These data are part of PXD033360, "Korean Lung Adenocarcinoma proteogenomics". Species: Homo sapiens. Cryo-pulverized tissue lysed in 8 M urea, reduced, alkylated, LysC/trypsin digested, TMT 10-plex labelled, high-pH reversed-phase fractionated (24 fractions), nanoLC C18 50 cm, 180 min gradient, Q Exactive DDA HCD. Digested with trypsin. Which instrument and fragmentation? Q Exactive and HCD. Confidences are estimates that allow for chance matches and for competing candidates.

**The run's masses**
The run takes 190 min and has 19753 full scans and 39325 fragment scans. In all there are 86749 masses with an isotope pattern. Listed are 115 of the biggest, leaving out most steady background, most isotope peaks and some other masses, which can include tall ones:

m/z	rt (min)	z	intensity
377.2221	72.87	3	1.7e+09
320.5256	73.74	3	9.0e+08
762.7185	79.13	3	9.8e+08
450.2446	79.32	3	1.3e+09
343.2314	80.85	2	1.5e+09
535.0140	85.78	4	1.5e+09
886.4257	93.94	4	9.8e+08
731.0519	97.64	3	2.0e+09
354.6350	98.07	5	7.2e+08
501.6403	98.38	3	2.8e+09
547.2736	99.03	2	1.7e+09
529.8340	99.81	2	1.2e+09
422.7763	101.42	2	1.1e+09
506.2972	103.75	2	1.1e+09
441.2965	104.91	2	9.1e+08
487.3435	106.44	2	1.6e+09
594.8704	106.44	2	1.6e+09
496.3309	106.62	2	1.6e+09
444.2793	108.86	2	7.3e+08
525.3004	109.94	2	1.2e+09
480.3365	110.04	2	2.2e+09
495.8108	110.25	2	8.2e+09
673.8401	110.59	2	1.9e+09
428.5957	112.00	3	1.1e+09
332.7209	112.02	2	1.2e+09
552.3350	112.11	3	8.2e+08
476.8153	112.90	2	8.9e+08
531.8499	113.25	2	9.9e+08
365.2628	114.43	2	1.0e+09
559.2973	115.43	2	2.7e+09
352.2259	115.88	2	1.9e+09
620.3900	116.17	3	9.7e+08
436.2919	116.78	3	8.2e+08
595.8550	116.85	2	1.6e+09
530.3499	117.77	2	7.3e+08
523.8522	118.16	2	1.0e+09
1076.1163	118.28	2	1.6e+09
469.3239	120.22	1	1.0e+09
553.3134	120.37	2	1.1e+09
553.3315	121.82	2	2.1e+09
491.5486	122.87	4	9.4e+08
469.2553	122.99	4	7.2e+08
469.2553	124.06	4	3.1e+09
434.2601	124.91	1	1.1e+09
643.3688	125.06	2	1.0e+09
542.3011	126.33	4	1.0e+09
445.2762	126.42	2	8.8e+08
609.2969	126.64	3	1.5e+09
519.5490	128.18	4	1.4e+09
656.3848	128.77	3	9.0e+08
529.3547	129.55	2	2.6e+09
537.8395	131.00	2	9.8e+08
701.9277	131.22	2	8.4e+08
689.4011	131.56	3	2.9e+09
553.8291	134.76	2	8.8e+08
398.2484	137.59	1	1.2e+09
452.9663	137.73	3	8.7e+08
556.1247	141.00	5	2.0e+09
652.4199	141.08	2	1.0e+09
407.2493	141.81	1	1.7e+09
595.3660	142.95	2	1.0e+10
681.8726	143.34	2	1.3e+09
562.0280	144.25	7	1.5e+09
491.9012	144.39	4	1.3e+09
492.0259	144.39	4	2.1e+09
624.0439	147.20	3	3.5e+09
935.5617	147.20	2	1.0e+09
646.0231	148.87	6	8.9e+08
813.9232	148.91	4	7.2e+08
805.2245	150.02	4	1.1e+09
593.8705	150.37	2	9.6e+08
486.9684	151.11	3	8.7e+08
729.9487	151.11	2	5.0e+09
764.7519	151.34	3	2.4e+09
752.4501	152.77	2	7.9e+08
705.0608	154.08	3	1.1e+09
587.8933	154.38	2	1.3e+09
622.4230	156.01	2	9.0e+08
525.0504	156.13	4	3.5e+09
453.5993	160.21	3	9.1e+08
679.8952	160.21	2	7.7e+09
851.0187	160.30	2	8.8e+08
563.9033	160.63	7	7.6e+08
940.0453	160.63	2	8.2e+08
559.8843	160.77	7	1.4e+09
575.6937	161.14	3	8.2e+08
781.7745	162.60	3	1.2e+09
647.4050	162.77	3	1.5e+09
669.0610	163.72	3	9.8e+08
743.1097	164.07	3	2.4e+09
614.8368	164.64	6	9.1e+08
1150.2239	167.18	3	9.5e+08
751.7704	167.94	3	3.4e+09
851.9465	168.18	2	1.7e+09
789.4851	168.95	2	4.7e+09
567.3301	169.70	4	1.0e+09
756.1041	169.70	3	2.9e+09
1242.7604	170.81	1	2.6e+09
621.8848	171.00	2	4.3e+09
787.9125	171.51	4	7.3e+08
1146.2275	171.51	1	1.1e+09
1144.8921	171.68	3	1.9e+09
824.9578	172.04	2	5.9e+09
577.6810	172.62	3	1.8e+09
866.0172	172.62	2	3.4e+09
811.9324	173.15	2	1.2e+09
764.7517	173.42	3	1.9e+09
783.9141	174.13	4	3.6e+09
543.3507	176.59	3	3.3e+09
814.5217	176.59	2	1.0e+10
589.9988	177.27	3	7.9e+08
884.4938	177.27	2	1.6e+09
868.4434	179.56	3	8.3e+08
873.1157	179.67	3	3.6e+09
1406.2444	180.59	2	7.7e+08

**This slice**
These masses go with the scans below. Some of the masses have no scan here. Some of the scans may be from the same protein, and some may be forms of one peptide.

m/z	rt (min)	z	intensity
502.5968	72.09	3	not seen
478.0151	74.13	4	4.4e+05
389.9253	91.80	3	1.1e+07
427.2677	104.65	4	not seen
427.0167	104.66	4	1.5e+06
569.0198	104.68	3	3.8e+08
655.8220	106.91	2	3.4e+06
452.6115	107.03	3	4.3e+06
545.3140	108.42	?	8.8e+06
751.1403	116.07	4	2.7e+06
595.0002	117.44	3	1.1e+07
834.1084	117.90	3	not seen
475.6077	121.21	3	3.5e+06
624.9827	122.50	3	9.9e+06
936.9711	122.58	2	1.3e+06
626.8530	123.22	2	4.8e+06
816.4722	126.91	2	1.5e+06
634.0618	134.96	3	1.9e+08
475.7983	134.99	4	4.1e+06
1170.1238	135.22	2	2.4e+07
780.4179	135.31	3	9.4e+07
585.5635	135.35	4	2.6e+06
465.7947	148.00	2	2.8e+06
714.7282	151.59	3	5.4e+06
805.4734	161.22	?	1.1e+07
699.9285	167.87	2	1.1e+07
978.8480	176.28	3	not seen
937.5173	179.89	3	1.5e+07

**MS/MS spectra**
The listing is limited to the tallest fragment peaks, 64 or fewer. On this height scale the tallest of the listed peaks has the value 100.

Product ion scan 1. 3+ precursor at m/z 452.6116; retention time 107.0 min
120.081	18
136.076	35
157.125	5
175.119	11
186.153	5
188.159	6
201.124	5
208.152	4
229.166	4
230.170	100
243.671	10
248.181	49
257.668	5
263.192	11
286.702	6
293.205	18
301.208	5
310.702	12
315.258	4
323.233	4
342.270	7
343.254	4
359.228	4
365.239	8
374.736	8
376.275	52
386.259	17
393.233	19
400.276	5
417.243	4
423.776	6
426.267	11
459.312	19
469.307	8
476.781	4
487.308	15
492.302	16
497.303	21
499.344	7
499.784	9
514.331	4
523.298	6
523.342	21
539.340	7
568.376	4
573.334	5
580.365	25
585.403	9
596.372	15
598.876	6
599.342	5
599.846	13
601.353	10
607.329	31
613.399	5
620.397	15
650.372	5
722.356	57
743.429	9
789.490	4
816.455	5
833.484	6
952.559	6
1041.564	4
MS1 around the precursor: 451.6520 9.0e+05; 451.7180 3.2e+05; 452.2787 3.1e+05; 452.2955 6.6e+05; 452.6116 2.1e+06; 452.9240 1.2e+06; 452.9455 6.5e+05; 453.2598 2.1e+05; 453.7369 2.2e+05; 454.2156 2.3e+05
What each peak is:
y1 376.28
y2 523.34
y3 580.37
y4 743.43
b3 514.33
b3^2 257.67
b4 613.40
b6 833.48
b6^2 417.24
b2-NH3 426.27
b3-NH3 497.30
b4-NH3 596.37
b6-NH3 816.46
a4 585.40
imm(F) 120.08
imm(Y) 136.08
cleaved tag 230.17
Top hit: [TMT6plex]-RGAVYGFK[TMT6plex] (secure, 99%)
Protein: Formin-like protein 2 (FMNL2, Q96PY5) (or a close relative)

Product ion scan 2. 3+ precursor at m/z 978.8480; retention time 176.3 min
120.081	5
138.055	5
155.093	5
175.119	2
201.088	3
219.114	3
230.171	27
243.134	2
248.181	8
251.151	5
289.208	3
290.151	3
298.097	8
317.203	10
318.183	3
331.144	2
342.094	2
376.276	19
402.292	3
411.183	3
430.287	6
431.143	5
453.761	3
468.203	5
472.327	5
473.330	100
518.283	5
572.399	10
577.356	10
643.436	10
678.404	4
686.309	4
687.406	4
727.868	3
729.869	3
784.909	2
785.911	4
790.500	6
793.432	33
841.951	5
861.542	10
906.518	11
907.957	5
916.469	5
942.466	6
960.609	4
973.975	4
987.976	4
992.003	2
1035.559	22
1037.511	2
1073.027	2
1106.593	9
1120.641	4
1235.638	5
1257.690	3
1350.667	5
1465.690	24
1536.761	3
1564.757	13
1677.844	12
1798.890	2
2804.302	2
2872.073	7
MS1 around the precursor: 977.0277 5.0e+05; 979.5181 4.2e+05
What each peak is:
y1 376.28
y2 473.33
y3 572.40
y4 643.44
y5 790.50
y6 861.54
y7 960.61
y8 1120.64
y9 1257.69
b1 317.20
b2 430.29
b3 577.36
b4 678.40
b5 793.43
b6 906.52
b7 1035.56
b8 1106.59
b9 1235.64
b10 1350.67
b11 1465.69
b12 1564.76
b13 1677.84
b14^2 907.96
b15^2 987.98
b16^2 1037.51
b17^2 1073.03
y13-NH3^2 841.95
a1 289.21
a2 402.29
a12 1536.76
EA internal 201.09
AF internal 219.11
LE internal 243.13
LH internal 251.15
AFA internal 290.15
HC[Carbamidomethyl] internal 298.10
VAF internal 318.18
C[Carbamidomethyl]VA internal 331.14
LHC[Carbamidomethyl] internal 411.18
AEN[Deamidated]D internal 431.14
HC[Carbamidomethyl]VA internal 468.20
imm(F) 120.08
cleaved tag 230.17
Top hit: [TMT6plex]-SLFTDLEAEN[Deamidated]DVLHC[Carbamidomethyl]VAFAVPK[TMT6plex] (secure, 99%)
Protein: Alpha-2-macroglobulin (A2M, P01023)

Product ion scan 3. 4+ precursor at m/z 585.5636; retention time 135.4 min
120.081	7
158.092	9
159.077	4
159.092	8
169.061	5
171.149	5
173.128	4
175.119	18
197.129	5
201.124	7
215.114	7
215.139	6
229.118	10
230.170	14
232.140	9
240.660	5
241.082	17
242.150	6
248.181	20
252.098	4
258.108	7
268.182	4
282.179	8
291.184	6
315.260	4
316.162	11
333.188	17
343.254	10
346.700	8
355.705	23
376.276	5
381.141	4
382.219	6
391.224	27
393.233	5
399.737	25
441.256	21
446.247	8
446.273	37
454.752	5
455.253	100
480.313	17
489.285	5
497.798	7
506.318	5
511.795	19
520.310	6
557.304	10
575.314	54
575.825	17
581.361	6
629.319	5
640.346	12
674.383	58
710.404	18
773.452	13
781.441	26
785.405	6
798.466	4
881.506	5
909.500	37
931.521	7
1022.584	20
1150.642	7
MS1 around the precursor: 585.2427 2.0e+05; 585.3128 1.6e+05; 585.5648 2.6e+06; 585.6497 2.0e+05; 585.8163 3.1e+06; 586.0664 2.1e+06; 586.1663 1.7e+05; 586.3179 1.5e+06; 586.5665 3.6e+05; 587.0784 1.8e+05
What each peak is:
y1 175.12
y2 232.14
y3 333.19
y4 446.27
y5 575.31
y6 674.38
y7 773.45
y9 931.52
b1 343.25
b2 480.31
b2^2 240.66
b3 581.36
b3^2 291.18
b4 710.40
b4^2 355.71
b5 781.44
b5^2 391.22
b6 909.50
b6^2 455.25
b7 1022.58
b7^2 511.80
b8 1150.64
b8^2 575.83
b9^2 640.35
y1-NH3 158.09
y2-NH3 215.11
y3-NH3 316.16
y5-H2O 557.30
b3-H2O^2 282.18
b4-H2O^2 346.70
b5-H2O^2 382.22
b6-H2O^2 446.25
a1 315.26
a6 881.51
GT internal 159.08
TV-CO internal 173.13
LT-H2O internal 197.13
TV internal 201.12
LT internal 215.14
VE internal 229.12
QI internal 242.15
QE internal 258.11
cleaved tag 230.17
Top hit: [TMT6plex]-LHTEAQIQEEGTVVELTGR (secure, 99%)
Protein: Alpha-2-macroglobulin (A2M, P01023)

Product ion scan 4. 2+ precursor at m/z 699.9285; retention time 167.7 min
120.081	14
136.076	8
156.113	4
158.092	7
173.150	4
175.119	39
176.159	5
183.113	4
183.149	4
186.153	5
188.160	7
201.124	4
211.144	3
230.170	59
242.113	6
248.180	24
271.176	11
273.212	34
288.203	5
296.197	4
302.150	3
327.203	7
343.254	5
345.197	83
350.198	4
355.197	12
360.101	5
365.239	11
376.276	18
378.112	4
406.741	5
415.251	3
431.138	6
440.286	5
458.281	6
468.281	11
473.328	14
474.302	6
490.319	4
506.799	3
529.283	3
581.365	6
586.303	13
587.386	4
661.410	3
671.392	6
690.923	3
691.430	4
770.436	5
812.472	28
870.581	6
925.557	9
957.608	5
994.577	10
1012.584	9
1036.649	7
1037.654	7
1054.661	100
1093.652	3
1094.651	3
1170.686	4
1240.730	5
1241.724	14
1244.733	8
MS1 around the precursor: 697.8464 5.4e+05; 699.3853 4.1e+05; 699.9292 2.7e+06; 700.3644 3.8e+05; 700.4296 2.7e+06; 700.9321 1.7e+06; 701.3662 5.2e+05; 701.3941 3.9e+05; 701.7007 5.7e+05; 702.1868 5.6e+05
What each peak is:
y1 175.12
y2 288.20
y4 474.30
y5 587.39
y8 870.58
y9 957.61
y10 1054.66
b1 345.20
b3 529.28
b4 586.30
b6 812.47
b7 925.56
b8 1012.58
y1-NH3 158.09
y2-NH3 271.18
y10-H2O 1036.65
b8-H2O 994.58
b9-H2O 1093.65
p-H2O^2 690.92
IS-H2O internal 183.11
IS internal 201.12
PSG internal 242.11
PSGL internal 355.20
PSGLL internal 468.28
PSGLLI internal 581.37
cleaved tag 230.17
p-H2O^2 isotope 691.43
y10-H2O isotope 1037.65
b9-H2O isotope 1094.65
Top hit: [TMT6plex]-DPSGLLISVIR (secure, 99%)
Protein: Exocyst complex component 4 (EXOC4, Q96A65)

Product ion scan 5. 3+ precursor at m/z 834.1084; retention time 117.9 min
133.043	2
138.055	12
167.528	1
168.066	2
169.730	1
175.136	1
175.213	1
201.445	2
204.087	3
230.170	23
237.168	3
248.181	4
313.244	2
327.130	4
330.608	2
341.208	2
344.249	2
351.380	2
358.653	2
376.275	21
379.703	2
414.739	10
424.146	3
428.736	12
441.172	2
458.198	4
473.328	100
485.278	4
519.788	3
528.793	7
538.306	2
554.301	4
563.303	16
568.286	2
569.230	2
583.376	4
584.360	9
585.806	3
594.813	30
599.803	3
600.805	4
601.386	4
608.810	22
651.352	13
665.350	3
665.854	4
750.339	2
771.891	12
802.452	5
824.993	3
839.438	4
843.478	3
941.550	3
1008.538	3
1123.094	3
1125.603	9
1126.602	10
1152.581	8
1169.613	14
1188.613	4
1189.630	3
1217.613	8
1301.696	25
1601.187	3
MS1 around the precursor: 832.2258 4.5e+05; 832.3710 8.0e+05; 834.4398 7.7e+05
What each peak is:
y1 376.28
y2 473.33
y2^2 237.17
y3 601.39
y8 1169.61
b6^2 428.74
b7^2 485.28
b8^2 528.79
b9^2 608.81
b10^2 665.35
y3-H2O 583.38
y3-NH3 584.36
y8-NH3 1152.58
b6-NH3 839.44
b8-H2O^2 519.79
b9-H2O^2 599.80
PDN internal 327.13
PDNN internal 441.17
PDNNQ internal 569.23
imm(C(cam)) 133.04
cleaved tag 230.17
b10^2 isotope 665.85
Top hit: [TMT6plex]-RC[Carbamidomethyl]PGGVLSC[Carbamidomethyl]IPDNNQQPK[TMT6plex] with an M+2 precursor (secure, 99%)
Protein: A-kinase anchor protein 17A (AKAP17A, Q02040)

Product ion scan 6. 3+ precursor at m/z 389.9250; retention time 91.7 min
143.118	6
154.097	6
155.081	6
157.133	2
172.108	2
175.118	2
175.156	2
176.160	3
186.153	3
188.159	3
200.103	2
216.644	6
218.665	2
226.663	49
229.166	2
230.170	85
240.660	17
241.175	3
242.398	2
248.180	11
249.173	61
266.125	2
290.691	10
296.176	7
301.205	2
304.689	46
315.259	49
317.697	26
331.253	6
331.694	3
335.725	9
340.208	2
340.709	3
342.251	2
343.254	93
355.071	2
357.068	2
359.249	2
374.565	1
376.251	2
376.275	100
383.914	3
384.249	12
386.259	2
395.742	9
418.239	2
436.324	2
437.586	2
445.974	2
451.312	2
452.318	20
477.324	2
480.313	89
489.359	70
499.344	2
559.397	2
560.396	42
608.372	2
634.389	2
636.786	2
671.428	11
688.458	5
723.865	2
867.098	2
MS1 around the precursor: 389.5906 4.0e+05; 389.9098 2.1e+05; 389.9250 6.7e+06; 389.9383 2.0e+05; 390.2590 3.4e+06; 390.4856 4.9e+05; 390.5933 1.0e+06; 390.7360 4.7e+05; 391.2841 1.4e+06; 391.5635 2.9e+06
What each peak is:
y1 376.28
y2 489.36
y3 560.40
b1 301.21
b4 608.37
b4^2 304.69
b5^2 340.21
y1-NH3 359.25
p-NH3^3 384.25
cleaved tag 230.17
Top hit: [TMT6plex]-AHLGALK[TMT6plex] (favoured, 75%); or [TMT6plex]-AHIGAIK[TMT6plex] (outside chance, 10%)
I/L variants: identical fragment masses.
Protein: Queuosine 5'-phosphate N-glycosylase/hydrolase (QNG1, Q5T6V5) (or a close relative)

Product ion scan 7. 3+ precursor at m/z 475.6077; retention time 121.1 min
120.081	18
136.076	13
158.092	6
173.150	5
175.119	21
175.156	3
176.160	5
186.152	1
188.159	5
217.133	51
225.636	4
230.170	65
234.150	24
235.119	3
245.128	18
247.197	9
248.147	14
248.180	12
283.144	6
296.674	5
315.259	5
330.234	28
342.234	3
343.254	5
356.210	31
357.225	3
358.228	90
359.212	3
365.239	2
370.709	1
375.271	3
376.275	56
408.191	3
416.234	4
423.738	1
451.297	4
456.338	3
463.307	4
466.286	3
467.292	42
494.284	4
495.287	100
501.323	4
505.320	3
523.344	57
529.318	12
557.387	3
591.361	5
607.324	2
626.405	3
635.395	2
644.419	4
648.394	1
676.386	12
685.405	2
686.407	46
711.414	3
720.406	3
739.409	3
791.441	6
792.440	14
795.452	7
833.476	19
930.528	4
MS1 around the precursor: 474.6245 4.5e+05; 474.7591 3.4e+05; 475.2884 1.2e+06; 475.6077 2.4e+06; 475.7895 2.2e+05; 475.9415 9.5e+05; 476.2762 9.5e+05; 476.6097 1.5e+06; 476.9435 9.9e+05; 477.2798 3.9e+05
What each peak is:
y1 376.28
y2 523.34
y3 686.41
y4 833.48
y5 930.53
b1 358.23
b2 495.29
b2^2 248.15
b3^2 296.67
b4 739.41
a1 330.23
a2 467.29
a4 711.41
PF-CO internal 217.13
HP internal 235.12
PF internal 245.13
PFY internal 408.19
imm(F) 120.08
imm(Y) 136.08
cleaved tag 230.17
Top hit: [TMT6plex]-QHPFYFK[TMT6plex] (secure, 99%)
Protein: N-alpha-acetyltransferase 15, NatA auxiliary subunit (NAA15, Q9BXJ9)

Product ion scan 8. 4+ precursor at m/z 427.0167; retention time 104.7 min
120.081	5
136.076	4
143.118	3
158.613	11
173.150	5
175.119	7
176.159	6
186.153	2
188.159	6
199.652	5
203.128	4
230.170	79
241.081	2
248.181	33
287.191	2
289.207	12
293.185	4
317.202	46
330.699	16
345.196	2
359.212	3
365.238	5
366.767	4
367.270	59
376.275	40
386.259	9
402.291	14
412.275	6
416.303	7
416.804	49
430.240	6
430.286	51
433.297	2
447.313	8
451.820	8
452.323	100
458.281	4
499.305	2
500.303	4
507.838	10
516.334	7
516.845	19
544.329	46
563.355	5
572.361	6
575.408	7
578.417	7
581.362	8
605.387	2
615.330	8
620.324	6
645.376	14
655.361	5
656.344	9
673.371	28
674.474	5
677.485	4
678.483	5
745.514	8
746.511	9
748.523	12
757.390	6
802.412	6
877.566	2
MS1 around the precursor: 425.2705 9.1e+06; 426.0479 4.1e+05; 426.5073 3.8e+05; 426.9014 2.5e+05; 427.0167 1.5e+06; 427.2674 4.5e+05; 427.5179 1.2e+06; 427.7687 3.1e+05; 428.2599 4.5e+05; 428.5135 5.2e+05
What each peak is:
y1 376.28
y2^2 367.27
y3^2 416.80
y4^2 452.32
y5^2 516.85
y6^2 581.36
b1 317.20
b2 430.29
b3 544.33
b4 673.37
b5 802.41
y5-H2O^2 507.84
y6-H2O^2 572.36
b2-H2O 412.28
b4-H2O 655.36
b4-NH3 656.34
a1 289.21
a2 402.29
a3 516.33
a4 645.38
cleaved tag 230.17
Top hit: [TMT6plex]-SLNEEAVK[TMT6plex]K[TMT6plex] (secure, 99%)
Protein: Alpha-2-macroglobulin (A2M, P01023)

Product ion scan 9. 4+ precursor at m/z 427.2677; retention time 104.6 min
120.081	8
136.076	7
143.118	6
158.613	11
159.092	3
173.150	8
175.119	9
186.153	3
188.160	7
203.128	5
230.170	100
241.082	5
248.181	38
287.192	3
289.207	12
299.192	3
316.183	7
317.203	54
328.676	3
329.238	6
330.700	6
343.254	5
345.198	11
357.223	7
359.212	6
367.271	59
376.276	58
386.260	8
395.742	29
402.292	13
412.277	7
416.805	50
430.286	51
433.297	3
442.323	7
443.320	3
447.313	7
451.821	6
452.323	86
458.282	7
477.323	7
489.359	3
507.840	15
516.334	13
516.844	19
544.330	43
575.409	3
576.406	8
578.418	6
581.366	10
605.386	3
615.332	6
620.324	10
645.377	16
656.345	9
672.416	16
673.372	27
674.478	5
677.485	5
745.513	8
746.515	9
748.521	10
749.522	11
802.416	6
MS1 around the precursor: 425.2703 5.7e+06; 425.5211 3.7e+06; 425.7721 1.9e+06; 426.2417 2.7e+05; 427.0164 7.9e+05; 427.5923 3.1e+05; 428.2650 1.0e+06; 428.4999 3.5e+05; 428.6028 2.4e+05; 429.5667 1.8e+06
What each peak is:
y1 376.28
y2^2 367.27
y3^2 416.81
y4^2 452.32
y5^2 516.84
y6^2 581.37
b1 317.20
b2 430.29
b3 544.33
b4 673.37
b5 802.42
y5-H2O^2 507.84
b2-H2O 412.28
b4-NH3 656.35
a1 289.21
a2 402.29
a3 516.33
a4 645.38
cleaved tag 230.17
Top hit: [TMT6plex]-SLNEEAVK[TMT6plex]K[TMT6plex] with an M+1 precursor (secure, 99%)
Protein: Alpha-2-macroglobulin (A2M, P01023)

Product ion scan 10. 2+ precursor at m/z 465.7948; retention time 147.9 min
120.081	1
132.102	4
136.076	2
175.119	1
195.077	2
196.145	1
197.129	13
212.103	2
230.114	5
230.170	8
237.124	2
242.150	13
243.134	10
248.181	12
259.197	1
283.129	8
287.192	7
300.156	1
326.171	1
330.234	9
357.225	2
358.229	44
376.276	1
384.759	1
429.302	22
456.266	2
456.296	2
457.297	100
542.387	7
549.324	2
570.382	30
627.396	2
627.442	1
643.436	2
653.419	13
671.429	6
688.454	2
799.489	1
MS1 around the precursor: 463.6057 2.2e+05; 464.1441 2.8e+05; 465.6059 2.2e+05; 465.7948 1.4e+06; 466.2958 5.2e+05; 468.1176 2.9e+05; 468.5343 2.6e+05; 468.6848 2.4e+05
What each peak is:
y1 132.10
b1 287.19
b2 358.23
b3 457.30
b4 570.38
b5 671.43
b6 799.49
y2-H2O 242.15
y2-NH3 243.13
b5-H2O 653.42
a1 259.20
a2 330.23
a3 429.30
a4 542.39
a5 643.44
TQ-H2O internal 212.10
TQ internal 230.11
cleaved tag 230.17
Top hit: [TMT6plex]-GAVITQI (probable, 90%); or [TMT6plex]-GAVLTQL (outside chance, 5%)
I/L variants: identical fragment masses.
Protein: Vigilin (HDLBP, Q00341) (or a close relative)

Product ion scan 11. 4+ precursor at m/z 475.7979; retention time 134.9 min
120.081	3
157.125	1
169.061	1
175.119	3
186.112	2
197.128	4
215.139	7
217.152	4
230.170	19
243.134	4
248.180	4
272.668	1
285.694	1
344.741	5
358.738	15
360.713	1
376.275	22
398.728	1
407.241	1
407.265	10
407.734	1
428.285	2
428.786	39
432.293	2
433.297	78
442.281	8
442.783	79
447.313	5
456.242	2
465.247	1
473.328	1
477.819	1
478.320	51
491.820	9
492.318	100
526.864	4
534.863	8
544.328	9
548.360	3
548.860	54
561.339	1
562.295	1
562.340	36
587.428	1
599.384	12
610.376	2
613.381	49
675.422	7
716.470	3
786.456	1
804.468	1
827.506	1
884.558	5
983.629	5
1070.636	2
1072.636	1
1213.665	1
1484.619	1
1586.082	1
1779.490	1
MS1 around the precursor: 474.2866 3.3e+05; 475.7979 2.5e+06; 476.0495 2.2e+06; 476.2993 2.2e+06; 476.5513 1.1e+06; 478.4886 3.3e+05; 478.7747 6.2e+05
What each peak is:
y1 376.28
y2 433.30
y2^2 217.15
y3 562.34
y4 675.42
y5 804.47
y8^2 544.33
b1 587.43
b2 716.47
b2^2 358.74
b3^2 407.27
b4 884.56
b4^2 442.78
b5 983.63
b5^2 492.32
b6^2 548.86
b7^2 613.38
y3-H2O^2 272.67
y5-H2O 786.46
y8-NH3 1070.64
LE-CO internal 215.14
LE internal 243.13
cleaved tag 230.17
Top hit: [TMT6plex]-K[TMT6plex]EPAVLELEGK[TMT6plex] (secure, 99%)
Protein: Adenylyl cyclase-associated protein 1 (CAP1, Q01518)

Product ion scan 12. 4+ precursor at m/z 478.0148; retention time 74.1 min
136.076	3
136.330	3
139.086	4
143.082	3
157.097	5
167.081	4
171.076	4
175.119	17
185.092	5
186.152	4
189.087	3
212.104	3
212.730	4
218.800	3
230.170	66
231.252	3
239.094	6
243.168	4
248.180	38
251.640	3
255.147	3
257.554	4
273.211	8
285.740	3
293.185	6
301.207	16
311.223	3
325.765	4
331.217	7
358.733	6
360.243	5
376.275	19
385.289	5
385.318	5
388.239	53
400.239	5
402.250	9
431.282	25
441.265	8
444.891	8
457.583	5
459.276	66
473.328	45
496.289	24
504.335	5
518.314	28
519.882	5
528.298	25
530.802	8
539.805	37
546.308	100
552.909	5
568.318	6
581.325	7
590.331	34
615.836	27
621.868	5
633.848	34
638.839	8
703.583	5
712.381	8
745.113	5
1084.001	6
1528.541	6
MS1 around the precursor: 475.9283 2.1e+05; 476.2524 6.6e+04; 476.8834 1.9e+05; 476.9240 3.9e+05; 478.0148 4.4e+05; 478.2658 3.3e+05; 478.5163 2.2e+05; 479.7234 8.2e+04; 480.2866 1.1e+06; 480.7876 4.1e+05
What each peak is:
y1 376.28
y2 473.33
y4^2 358.73
y5^2 402.25
y7^2 496.29
y8^2 539.81
y9^2 590.33
y10^2 633.85
b1 301.21
b2 388.24
b3 459.28
b4 546.31
y8-H2O^2 530.80
y9-H2O^2 581.33
b3-H2O 441.27
b4-H2O 528.30
b6-H2O 712.38
a1 273.21
a2 360.24
a3 431.28
a4 518.31
SP-CO internal 157.10
SP-H2O internal 167.08
ST-H2O internal 171.08
SP internal 185.09
ST internal 189.09
cleaved tag 230.17
Top hit: [TMT6plex]-ASASPSTSSTSSRPK[TMT6plex] (secure, 99%)
Protein: Phosphatase and actin regulator 2 (PHACTR2, O75167)

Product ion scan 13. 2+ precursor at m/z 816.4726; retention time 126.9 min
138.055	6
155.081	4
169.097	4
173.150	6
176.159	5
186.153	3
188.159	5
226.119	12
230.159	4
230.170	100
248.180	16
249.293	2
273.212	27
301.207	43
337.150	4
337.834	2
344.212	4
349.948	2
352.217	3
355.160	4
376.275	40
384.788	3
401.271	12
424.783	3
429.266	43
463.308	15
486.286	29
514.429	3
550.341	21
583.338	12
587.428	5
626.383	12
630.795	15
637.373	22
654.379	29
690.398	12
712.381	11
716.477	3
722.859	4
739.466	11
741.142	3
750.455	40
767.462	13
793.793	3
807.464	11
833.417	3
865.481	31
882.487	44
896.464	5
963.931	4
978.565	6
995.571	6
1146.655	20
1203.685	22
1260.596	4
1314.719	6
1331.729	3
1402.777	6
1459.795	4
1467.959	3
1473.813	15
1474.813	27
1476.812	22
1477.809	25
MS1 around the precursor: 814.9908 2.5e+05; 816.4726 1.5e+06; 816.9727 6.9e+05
What each peak is:
y1 376.28
y2 463.31
y3 550.34
y4 637.37
y5 750.46
y6 865.48
y7 978.57
y9 1146.66
y10 1203.69
y11 1331.73
b1 301.21
b2 429.27
b3 486.29
b4 583.34
b5 654.38
b6 767.46
b7 882.49
b8 995.57
y11-NH3 1314.72
a1 273.21
a2 401.27
a5 626.38
a6 739.47
p-H2O^2 807.46
GP internal 155.08
PA internal 169.10
GPA internal 226.12
cleaved tag 230.17
Top hit: [TMT6plex]-AQGPAIDLSSSK[TMT6plex] (secure, 99%)
Protein: Formin-like protein 2 (FMNL2, Q96PY5)

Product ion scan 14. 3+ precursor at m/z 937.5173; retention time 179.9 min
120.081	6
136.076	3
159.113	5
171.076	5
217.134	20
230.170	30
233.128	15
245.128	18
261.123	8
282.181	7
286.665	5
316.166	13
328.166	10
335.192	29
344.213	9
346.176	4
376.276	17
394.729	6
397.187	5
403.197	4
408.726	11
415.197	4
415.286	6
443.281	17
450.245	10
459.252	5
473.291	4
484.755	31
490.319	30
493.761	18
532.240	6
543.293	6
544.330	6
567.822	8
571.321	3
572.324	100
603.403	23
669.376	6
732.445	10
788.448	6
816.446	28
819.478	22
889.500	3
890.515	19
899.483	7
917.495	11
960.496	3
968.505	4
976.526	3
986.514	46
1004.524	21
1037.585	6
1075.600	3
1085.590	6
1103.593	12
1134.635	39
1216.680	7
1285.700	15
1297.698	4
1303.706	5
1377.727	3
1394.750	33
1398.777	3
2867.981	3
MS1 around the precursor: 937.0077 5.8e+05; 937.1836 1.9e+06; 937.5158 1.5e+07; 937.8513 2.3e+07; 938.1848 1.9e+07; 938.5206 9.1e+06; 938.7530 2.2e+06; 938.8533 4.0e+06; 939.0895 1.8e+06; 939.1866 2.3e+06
What each peak is:
y1 376.28
y2 490.32
y3 603.40
y4 732.45
y5 819.48
y6 890.52
y7 1037.59
y8 1134.64
y8^2 567.82
y9 1297.70
y10 1394.75
b1 344.21
b2 443.28
b3 572.32
b4 669.38
b5 816.45
b6 917.50
b7 1004.52
b8 1103.59
b9 1216.68
b10 1303.71
y2-NH3 473.29
y10-NH3 1377.73
b6-H2O 899.48
b7-H2O 986.51
b8-H2O 1085.59
b10-H2O 1285.70
b11-H2O 1398.78
a2 415.29
a3 544.33
a5 788.45
a6 889.50
a7 976.53
a8 1075.60
PF-CO internal 217.13
PY-CO internal 233.13
PF internal 245.13
PY internal 261.12
PFA internal 316.17
PFT-H2O internal 328.17
PFT internal 346.18
PFAS internal 403.20
PFASE internal 532.24
imm(F) 120.08
imm(Y) 136.08
cleaved tag 230.17
Top hit: [TMT6plex]-NVEPFTSVLSLPYPFASEINK[TMT6plex] (secure, 99%)
Protein: Large ribosomal subunit protein uL1m (MRPL1, Q9BYD6)

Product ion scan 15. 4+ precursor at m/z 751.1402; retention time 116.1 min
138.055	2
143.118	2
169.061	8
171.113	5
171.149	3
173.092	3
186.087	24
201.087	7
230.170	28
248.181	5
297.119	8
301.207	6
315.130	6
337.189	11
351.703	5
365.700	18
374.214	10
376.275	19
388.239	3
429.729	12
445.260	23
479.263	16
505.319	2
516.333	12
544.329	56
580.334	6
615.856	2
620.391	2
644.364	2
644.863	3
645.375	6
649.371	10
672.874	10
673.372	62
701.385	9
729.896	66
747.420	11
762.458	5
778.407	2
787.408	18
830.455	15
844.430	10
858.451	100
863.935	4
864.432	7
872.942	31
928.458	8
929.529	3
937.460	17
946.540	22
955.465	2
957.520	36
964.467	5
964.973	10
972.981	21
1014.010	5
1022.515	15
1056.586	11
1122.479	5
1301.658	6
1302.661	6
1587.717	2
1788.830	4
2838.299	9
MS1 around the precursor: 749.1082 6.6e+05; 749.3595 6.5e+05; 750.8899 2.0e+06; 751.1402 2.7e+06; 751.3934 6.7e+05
What each peak is:
y1 376.28
y2 505.32
y4 649.37
y5 762.46
y7 946.54
y9^2 580.33
y10^2 615.86
y11^2 644.36
y12^2 672.87
y13^2 701.39
y14^2 729.90
y15^2 787.41
y16^2 844.43
y17^2 872.94
y18^2 937.46
y19^2 972.98
y20^2 1022.52
b1 301.21
b2 388.24
b3 445.26
b4 544.33
b5 673.37
b7 858.45
b8 957.52
b9 1056.59
y15-H2O^2 778.41
y17-H2O^2 863.94
y17-NH3^2 864.43
y18-H2O^2 928.46
y19-NH3^2 964.47
y20-NH3^2 1014.01
a4 516.33
a5 645.38
a7 830.46
a8 929.53
VA-CO internal 143.12
VA internal 171.11
AE-CO internal 173.09
GQ internal 186.09
AE internal 201.09
EGQ-H2O internal 297.12
EGQ internal 315.13
cleaved tag 230.17
y11^2 isotope 644.86
y19-NH3^2 isotope 964.97
Top hit: [TMT6plex]-ASGVEGQVVAEGNDGGGGAGRPSLGSEK[TMT6plex] with an M+1 precursor (secure, 99%)
Protein: Coiled-coil domain-containing protein 80 (CCDC80, Q76M96)

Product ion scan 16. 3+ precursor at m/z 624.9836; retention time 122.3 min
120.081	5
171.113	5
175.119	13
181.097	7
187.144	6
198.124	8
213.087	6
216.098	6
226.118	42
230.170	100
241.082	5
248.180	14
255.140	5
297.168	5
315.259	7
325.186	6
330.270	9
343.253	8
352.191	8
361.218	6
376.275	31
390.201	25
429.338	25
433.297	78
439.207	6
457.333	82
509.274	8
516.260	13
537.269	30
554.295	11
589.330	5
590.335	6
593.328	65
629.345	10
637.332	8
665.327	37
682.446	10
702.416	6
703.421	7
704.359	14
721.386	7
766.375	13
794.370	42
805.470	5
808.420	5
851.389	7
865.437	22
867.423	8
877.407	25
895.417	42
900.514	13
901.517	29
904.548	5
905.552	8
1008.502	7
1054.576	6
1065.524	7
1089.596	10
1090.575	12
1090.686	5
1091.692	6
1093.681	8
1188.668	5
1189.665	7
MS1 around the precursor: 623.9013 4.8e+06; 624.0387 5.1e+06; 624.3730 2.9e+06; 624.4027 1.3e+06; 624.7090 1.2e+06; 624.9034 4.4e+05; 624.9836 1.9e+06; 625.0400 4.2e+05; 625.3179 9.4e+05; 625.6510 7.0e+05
What each peak is:
y1 376.28
y2 433.30
y3 593.33
y3^2 297.17
y4 721.39
y5 808.42
y6 865.44
b1 390.20
b2 537.27
b3 665.33
b4 794.37
b5 895.42
b6 1008.50
b7 1065.52
y4-NH3 704.36
b5-H2O 877.41
a2 509.27
a3 637.33
a4 766.38
a5 867.42
IG internal 171.11
SQ internal 216.10
imm(F) 120.08
cleaved tag 230.17
Top hit: [TMT6plex]-C[Carbamidomethyl]FQETIGSQC[Carbamidomethyl]GK[TMT6plex] (secure, 99%)
Protein: Latent-transforming growth factor beta-binding protein 1 (LTBP1, Q14766)

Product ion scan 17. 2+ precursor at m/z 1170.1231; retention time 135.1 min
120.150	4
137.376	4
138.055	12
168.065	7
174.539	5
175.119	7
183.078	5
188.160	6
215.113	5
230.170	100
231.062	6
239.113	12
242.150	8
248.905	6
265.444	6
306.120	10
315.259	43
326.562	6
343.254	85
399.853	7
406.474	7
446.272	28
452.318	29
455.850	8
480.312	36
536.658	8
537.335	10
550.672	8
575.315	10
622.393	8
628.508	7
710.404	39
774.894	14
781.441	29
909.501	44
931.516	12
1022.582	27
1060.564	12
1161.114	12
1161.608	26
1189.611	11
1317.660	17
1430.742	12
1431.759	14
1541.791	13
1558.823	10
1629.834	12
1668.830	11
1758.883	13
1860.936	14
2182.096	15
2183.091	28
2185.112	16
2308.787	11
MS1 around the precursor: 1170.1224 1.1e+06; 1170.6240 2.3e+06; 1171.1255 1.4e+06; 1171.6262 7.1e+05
The same neutral mass as scan 3, at another charge and at about the same time. The peaks in common include scan 3's b4, b5, b6, b7, y1, y4, y5 and y9.
What each peak is:
y1 175.12
y4 446.27
y5 575.32
y9 931.52
y10 1060.56
y11 1189.61
y12 1317.66
y13 1430.74
y15 1629.83
y16 1758.88
b1 343.25
b2 480.31
b4 710.40
b5 781.44
b6 909.50
b7 1022.58
y2-NH3 215.11
y14-NH3 1541.79
b12-H2O^2 774.89
a1 315.26
a2 452.32
p-H2O^2 1161.11
p-NH3^2 1161.61
HT internal 239.11
QI internal 242.15
cleaved tag 230.17
Top hit: [TMT6plex]-LHTEAQIQEEGTVVELTGR (secure, 99%)
Protein: Alpha-2-macroglobulin (A2M, P01023)

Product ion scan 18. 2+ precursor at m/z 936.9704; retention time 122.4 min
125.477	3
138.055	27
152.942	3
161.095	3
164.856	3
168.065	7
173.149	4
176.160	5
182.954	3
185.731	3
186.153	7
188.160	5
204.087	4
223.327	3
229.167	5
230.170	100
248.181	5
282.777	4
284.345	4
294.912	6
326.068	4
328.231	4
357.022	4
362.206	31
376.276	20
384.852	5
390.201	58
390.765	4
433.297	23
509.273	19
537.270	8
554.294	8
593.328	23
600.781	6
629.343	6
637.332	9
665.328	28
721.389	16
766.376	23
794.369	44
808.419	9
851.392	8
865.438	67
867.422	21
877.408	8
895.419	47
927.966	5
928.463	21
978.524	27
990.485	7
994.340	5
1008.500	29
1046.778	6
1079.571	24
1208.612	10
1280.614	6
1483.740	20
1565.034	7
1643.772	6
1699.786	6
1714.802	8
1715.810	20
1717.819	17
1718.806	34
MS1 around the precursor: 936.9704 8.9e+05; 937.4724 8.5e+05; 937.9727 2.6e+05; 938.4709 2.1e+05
The same neutral mass as scan 16, in a different charge state and at about the same time. Shared peaks include scan 16's b5, b6, y1, y2, y3, y4, y5 and y6.
What each peak is:
y1 376.28
y2 433.30
y3 593.33
y4 721.39
y5 808.42
y6 865.44
y7 978.52
y8 1079.57
y9 1208.61
y11 1483.74
b1 390.20
b2 537.27
b3 665.33
b4 794.37
b5 895.42
b6 1008.50
b9 1280.61
b5-H2O 877.41
b6-H2O 990.49
a1 362.21
a2 509.27
a3 637.33
a4 766.38
a5 867.42
p-H2O^2 927.97
p-NH3^2 928.46
cleaved tag 230.17
Top hit: [TMT6plex]-C[Carbamidomethyl]FQETIGSQC[Carbamidomethyl]GK[TMT6plex] (secure, 99%)
Protein: Latent-transforming growth factor beta-binding protein 1 (LTBP1, Q14766)

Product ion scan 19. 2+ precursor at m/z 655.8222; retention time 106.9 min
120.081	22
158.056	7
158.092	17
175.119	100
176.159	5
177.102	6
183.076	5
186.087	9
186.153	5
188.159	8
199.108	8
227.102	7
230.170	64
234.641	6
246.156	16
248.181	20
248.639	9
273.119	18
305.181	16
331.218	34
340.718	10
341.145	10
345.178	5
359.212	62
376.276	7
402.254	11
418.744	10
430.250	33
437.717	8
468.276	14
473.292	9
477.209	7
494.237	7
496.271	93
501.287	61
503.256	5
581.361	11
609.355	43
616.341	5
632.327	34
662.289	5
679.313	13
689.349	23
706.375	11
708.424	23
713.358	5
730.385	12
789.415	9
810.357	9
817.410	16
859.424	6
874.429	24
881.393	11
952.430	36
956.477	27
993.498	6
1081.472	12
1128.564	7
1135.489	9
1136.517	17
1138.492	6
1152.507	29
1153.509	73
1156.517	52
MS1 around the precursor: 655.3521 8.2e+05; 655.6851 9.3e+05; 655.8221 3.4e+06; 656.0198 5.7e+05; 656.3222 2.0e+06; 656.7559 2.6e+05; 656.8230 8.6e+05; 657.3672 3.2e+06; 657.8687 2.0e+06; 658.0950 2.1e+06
What each peak is:
y1 175.12
y4 494.24
y6 679.31
y7 810.36
y8 881.39
y9 952.43
b1 359.21
b2 430.25
b3 501.29
b4 632.33
b5 689.35
b6 817.41
b7 874.43
b9 1136.52
y1-NH3 158.09
y2-NH3 273.12
y4-NH3 477.21
y6-NH3 662.29
a1 331.22
a2 402.25
a3 473.29
a6 789.42
GQ internal 186.09
imm(F) 120.08
cleaved tag 230.17
Top hit: [TMT6plex]-EAAMGQGFDR (secure, 99%)
Protein: Carnitine O-palmitoyltransferase 2, mitochondrial (CPT2, P23786)
Further peaks fit a co-eluting peptide: [TMT6plex]-EHLVQATPENLQEAR, 3+, precursor 655.35. Ions: y2 246.16, b2 496.27, y4 503.26, b3 609.36, y5 616.34, b4 708.42, y6 730.39, y7 859.42, y8 956.48, y10 1128.56

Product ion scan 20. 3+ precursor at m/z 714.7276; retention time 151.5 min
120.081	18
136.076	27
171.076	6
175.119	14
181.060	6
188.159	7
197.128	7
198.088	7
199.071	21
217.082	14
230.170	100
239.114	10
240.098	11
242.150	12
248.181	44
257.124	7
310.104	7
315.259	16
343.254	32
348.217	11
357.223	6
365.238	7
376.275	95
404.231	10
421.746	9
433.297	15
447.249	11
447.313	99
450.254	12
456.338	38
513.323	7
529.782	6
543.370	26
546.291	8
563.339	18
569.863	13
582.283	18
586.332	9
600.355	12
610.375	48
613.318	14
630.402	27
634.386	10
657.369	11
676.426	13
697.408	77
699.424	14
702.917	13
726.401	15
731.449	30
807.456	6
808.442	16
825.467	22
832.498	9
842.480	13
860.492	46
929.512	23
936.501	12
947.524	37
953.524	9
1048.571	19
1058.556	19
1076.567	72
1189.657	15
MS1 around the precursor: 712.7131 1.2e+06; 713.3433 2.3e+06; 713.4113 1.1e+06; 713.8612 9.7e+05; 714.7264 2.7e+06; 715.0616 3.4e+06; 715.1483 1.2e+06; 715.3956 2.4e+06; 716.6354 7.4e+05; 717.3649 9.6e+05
What each peak is:
y1 376.28
y2 447.31
y3 610.38
y4 697.41
y5 825.47
y6 953.52
b1 343.25
b2 456.34
b3 543.37
b4 630.40
b5 731.45
b6 860.49
b7 947.52
b8 1076.57
b9 1189.66
y5-H2O 807.46
y5-NH3 808.44
y5-H2O^2 404.23
y6-NH3 936.50
b6-H2O 842.48
b7-H2O 929.51
b8-H2O 1058.56
a1 315.26
a6 832.50
a8 1048.57
ES-H2O internal 199.07
ES internal 217.08
LQ internal 242.15
QQ internal 257.12
imm(Y) 136.08
cleaved tag 230.17
Top hit: [TMT6plex]-LISSTESELQQSYAK[TMT6plex] (secure, 99%)
Protein: Zinc finger ZZ-type and EF-hand domain-containing protein 1 (ZZEF1, O43149)

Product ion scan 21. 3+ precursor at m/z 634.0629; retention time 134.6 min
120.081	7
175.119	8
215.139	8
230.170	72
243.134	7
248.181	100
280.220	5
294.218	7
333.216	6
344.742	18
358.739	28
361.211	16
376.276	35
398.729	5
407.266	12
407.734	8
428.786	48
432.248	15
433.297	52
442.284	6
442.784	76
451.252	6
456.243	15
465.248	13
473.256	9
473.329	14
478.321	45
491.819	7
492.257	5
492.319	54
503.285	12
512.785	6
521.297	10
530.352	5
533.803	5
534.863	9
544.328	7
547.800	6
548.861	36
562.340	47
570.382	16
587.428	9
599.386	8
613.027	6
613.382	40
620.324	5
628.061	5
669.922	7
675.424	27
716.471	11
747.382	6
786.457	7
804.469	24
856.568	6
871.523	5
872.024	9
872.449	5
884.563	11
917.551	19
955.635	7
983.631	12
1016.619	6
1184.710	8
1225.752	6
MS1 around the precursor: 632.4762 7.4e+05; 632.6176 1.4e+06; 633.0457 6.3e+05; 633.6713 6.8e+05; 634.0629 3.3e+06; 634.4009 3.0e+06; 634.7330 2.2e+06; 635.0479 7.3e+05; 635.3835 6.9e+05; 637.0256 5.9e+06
Same neutral mass as scan 11, at another charge and at about the same time. Shared peaks include scan 11's b6^2, b7^2, y1, y2, y3, y4, y5 and y8^2.
What each peak is:
y1 376.28
y2 433.30
y3 562.34
y4 675.42
y5 804.47
y6 917.55
y7 1016.62
y8^2 544.33
y9 1184.71
b1 587.43
b1^2 294.22
b2 716.47
b2^2 358.74
b3^2 407.27
b4 884.56
b4^2 442.78
b5 983.63
b5^2 492.32
b6^2 548.86
b7 1225.75
b7^2 613.38
b8^2 669.92
y5-H2O 786.46
a4 856.57
a5 955.64
p-H2O^3 628.06
LE-CO internal 215.14
LE internal 243.13
cleaved tag 230.17
Top hit: [TMT6plex]-K[TMT6plex]EPAVLELEGK[TMT6plex] (secure, 99%)
Protein: Adenylyl cyclase-associated protein 1 (CAP1, Q01518)

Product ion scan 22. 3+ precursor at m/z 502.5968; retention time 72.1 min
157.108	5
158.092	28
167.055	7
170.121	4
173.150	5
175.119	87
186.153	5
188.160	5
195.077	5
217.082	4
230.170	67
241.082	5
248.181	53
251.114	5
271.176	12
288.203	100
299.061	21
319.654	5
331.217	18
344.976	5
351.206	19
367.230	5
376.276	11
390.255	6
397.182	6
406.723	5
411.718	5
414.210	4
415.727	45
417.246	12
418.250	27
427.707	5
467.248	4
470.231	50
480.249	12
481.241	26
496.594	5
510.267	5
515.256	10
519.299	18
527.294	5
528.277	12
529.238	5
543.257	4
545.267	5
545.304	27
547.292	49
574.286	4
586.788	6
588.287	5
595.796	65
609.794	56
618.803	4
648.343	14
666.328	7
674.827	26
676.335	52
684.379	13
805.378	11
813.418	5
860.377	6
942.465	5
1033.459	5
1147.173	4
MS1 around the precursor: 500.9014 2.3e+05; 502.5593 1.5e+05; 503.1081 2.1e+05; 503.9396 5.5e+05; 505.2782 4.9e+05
What each peak is:
y1 175.12
y2 288.20
y3 417.25
y4 545.30
y5^2 351.21
y6^2 415.73
y7^2 480.25
y9^2 588.29
b1 331.22
b2 418.25
b3 547.29
b4 676.34
b5 805.38
b6^2 481.24
b7^2 545.27
b8^2 609.79
y1-H2O 157.11
y1-NH3 158.09
y2-NH3 271.18
y4-H2O 527.29
y4-NH3 528.28
y5-NH3 684.38
y6-NH3 813.42
y6-H2O^2 406.72
y7-NH3 942.47
a2 390.26
a3 519.30
a4 648.34
p-H2O^3 496.59
SE internal 217.08
ERQ internal 414.21
cleaved tag 230.17
Top hit: [TMT6plex]-TSEEERQEIR (secure, 99%)
Protein: Phosphatase and actin regulator 2 (PHACTR2, O75167)

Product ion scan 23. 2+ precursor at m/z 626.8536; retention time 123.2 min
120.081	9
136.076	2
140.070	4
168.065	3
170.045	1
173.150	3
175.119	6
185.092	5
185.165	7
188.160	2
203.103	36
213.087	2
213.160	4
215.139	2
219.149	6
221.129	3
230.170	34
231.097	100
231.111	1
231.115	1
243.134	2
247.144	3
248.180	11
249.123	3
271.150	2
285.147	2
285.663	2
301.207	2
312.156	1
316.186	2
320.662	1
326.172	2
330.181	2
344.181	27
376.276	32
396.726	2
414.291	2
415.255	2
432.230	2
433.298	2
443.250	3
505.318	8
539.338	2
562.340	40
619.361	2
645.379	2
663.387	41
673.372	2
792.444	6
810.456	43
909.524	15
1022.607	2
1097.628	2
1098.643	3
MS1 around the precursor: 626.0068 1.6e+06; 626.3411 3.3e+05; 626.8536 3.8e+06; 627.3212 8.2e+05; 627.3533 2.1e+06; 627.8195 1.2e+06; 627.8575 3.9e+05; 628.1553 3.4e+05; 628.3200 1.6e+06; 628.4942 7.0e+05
What each peak is:
y1 376.28
y2 505.32
y3 562.34
y4 663.39
y5 810.46
y6 909.52
y7 1022.61
b2 231.10
b3 344.18
b4 443.25
y4-H2O 645.38
y5-H2O 792.44
y5-H2O^2 396.73
b2-H2O 213.09
b3-H2O 326.17
a2 203.10
a3 316.19
a4 415.26
IV-CO internal 185.17
IV internal 213.16
EI-CO internal 215.14
VF-CO internal 219.15
FT-CO internal 221.13
FT-H2O internal 231.11
EI internal 243.13
VF internal 247.14
FT internal 249.12
imm(F) 120.08
cleaved tag 230.17
Top hit: TEIVFTGEK[TMT6plex] (secure, 99%)
Protein: Vigilin (HDLBP, Q00341)

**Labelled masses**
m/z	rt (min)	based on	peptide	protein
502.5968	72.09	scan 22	[TMT6plex]-TSEEERQEIR	PHACTR2
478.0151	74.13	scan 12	[TMT6plex]-ASASPSTSSTSSRPK[TMT6plex]	PHACTR2
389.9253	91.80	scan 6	[TMT6plex]-AHLGALK[TMT6plex] (I or L uncertain)	QNG1 (or a close relative)
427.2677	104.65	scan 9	[TMT6plex]-SLNEEAVK[TMT6plex]K[TMT6plex] with an M+1 precursor	A2M
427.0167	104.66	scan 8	[TMT6plex]-SLNEEAVK[TMT6plex]K[TMT6plex]	A2M
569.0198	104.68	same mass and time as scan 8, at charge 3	[TMT6plex]-SLNEEAVK[TMT6plex]K[TMT6plex]	A2M
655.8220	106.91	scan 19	[TMT6plex]-EAAMGQGFDR	CPT2
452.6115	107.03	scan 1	[TMT6plex]-RGAVYGFK[TMT6plex]	FMNL2 (or a close relative)
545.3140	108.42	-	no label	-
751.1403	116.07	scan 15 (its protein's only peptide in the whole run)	[TMT6plex]-ASGVEGQVVAEGNDGGGGAGRPSLGSEK[TMT6plex] with an M+1 precursor	CCDC80 (rests on one peptide)
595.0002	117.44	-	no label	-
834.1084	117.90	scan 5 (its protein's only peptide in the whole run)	[TMT6plex]-RC[Carbamidomethyl]PGGVLSC[Carbamidomethyl]IPDNNQQPK[TMT6plex] with an M+2 precursor	AKAP17A (rests on one peptide)
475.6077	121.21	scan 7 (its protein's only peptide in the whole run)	[TMT6plex]-QHPFYFK[TMT6plex]	NAA15 (rests on one peptide)
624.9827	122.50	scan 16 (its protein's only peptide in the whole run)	[TMT6plex]-C[Carbamidomethyl]FQETIGSQC[Carbamidomethyl]GK[TMT6plex]	LTBP1 (rests on one peptide)
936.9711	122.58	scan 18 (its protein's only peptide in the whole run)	[TMT6plex]-C[Carbamidomethyl]FQETIGSQC[Carbamidomethyl]GK[TMT6plex]	LTBP1 (rests on one peptide)
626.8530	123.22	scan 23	TEIVFTGEK[TMT6plex]	HDLBP
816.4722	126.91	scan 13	[TMT6plex]-AQGPAIDLSSSK[TMT6plex]	FMNL2
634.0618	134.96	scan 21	[TMT6plex]-K[TMT6plex]EPAVLELEGK[TMT6plex]	CAP1
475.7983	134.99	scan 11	[TMT6plex]-K[TMT6plex]EPAVLELEGK[TMT6plex]	CAP1
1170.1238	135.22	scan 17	[TMT6plex]-LHTEAQIQEEGTVVELTGR	A2M
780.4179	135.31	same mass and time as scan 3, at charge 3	[TMT6plex]-LHTEAQIQEEGTVVELTGR	A2M
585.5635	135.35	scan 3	[TMT6plex]-LHTEAQIQEEGTVVELTGR	A2M
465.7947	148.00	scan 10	[TMT6plex]-GAVITQI	HDLBP (or a close relative)
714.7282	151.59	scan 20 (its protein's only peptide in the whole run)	[TMT6plex]-LISSTESELQQSYAK[TMT6plex]	ZZEF1 (rests on one peptide)
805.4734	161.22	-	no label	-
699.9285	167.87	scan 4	[TMT6plex]-DPSGLLISVIR	EXOC4
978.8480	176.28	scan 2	[TMT6plex]-SLFTDLEAEN[Deamidated]DVLHC[Carbamidomethyl]VAFAVPK[TMT6plex]	A2M
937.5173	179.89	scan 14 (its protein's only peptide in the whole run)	[TMT6plex]-NVEPFTSVLSLPYPFASEINK[TMT6plex]	MRPL1 (rests on one peptide)

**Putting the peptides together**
- Scans 1 and 13: 2 peptides of Formin-like protein 2 (FMNL2, Q96PY5). These scans cover residues 669-680 and 837-844 of its 1086 residues. 1 of the peptides could also come from a close relative.
- Scans 2, 3, 8, 9 and 17: 3 peptides of Alpha-2-macroglobulin (A2M, P01023). These scans cover residues 72-93, 320-338 and 1169-1177 of its 1474 residues.
- Scans 10 and 23: 2 peptides of Vigilin (HDLBP, Q00341). These scans cover residues 266-274 and 1072-1078 of its 1268 residues. 1 of the peptides could also come from a close relative.
- Scans 12 and 22: 2 peptides of Phosphatase and actin regulator 2 (PHACTR2, O75167). These scans cover residues 234-248 and 501-510 of its 634 residues.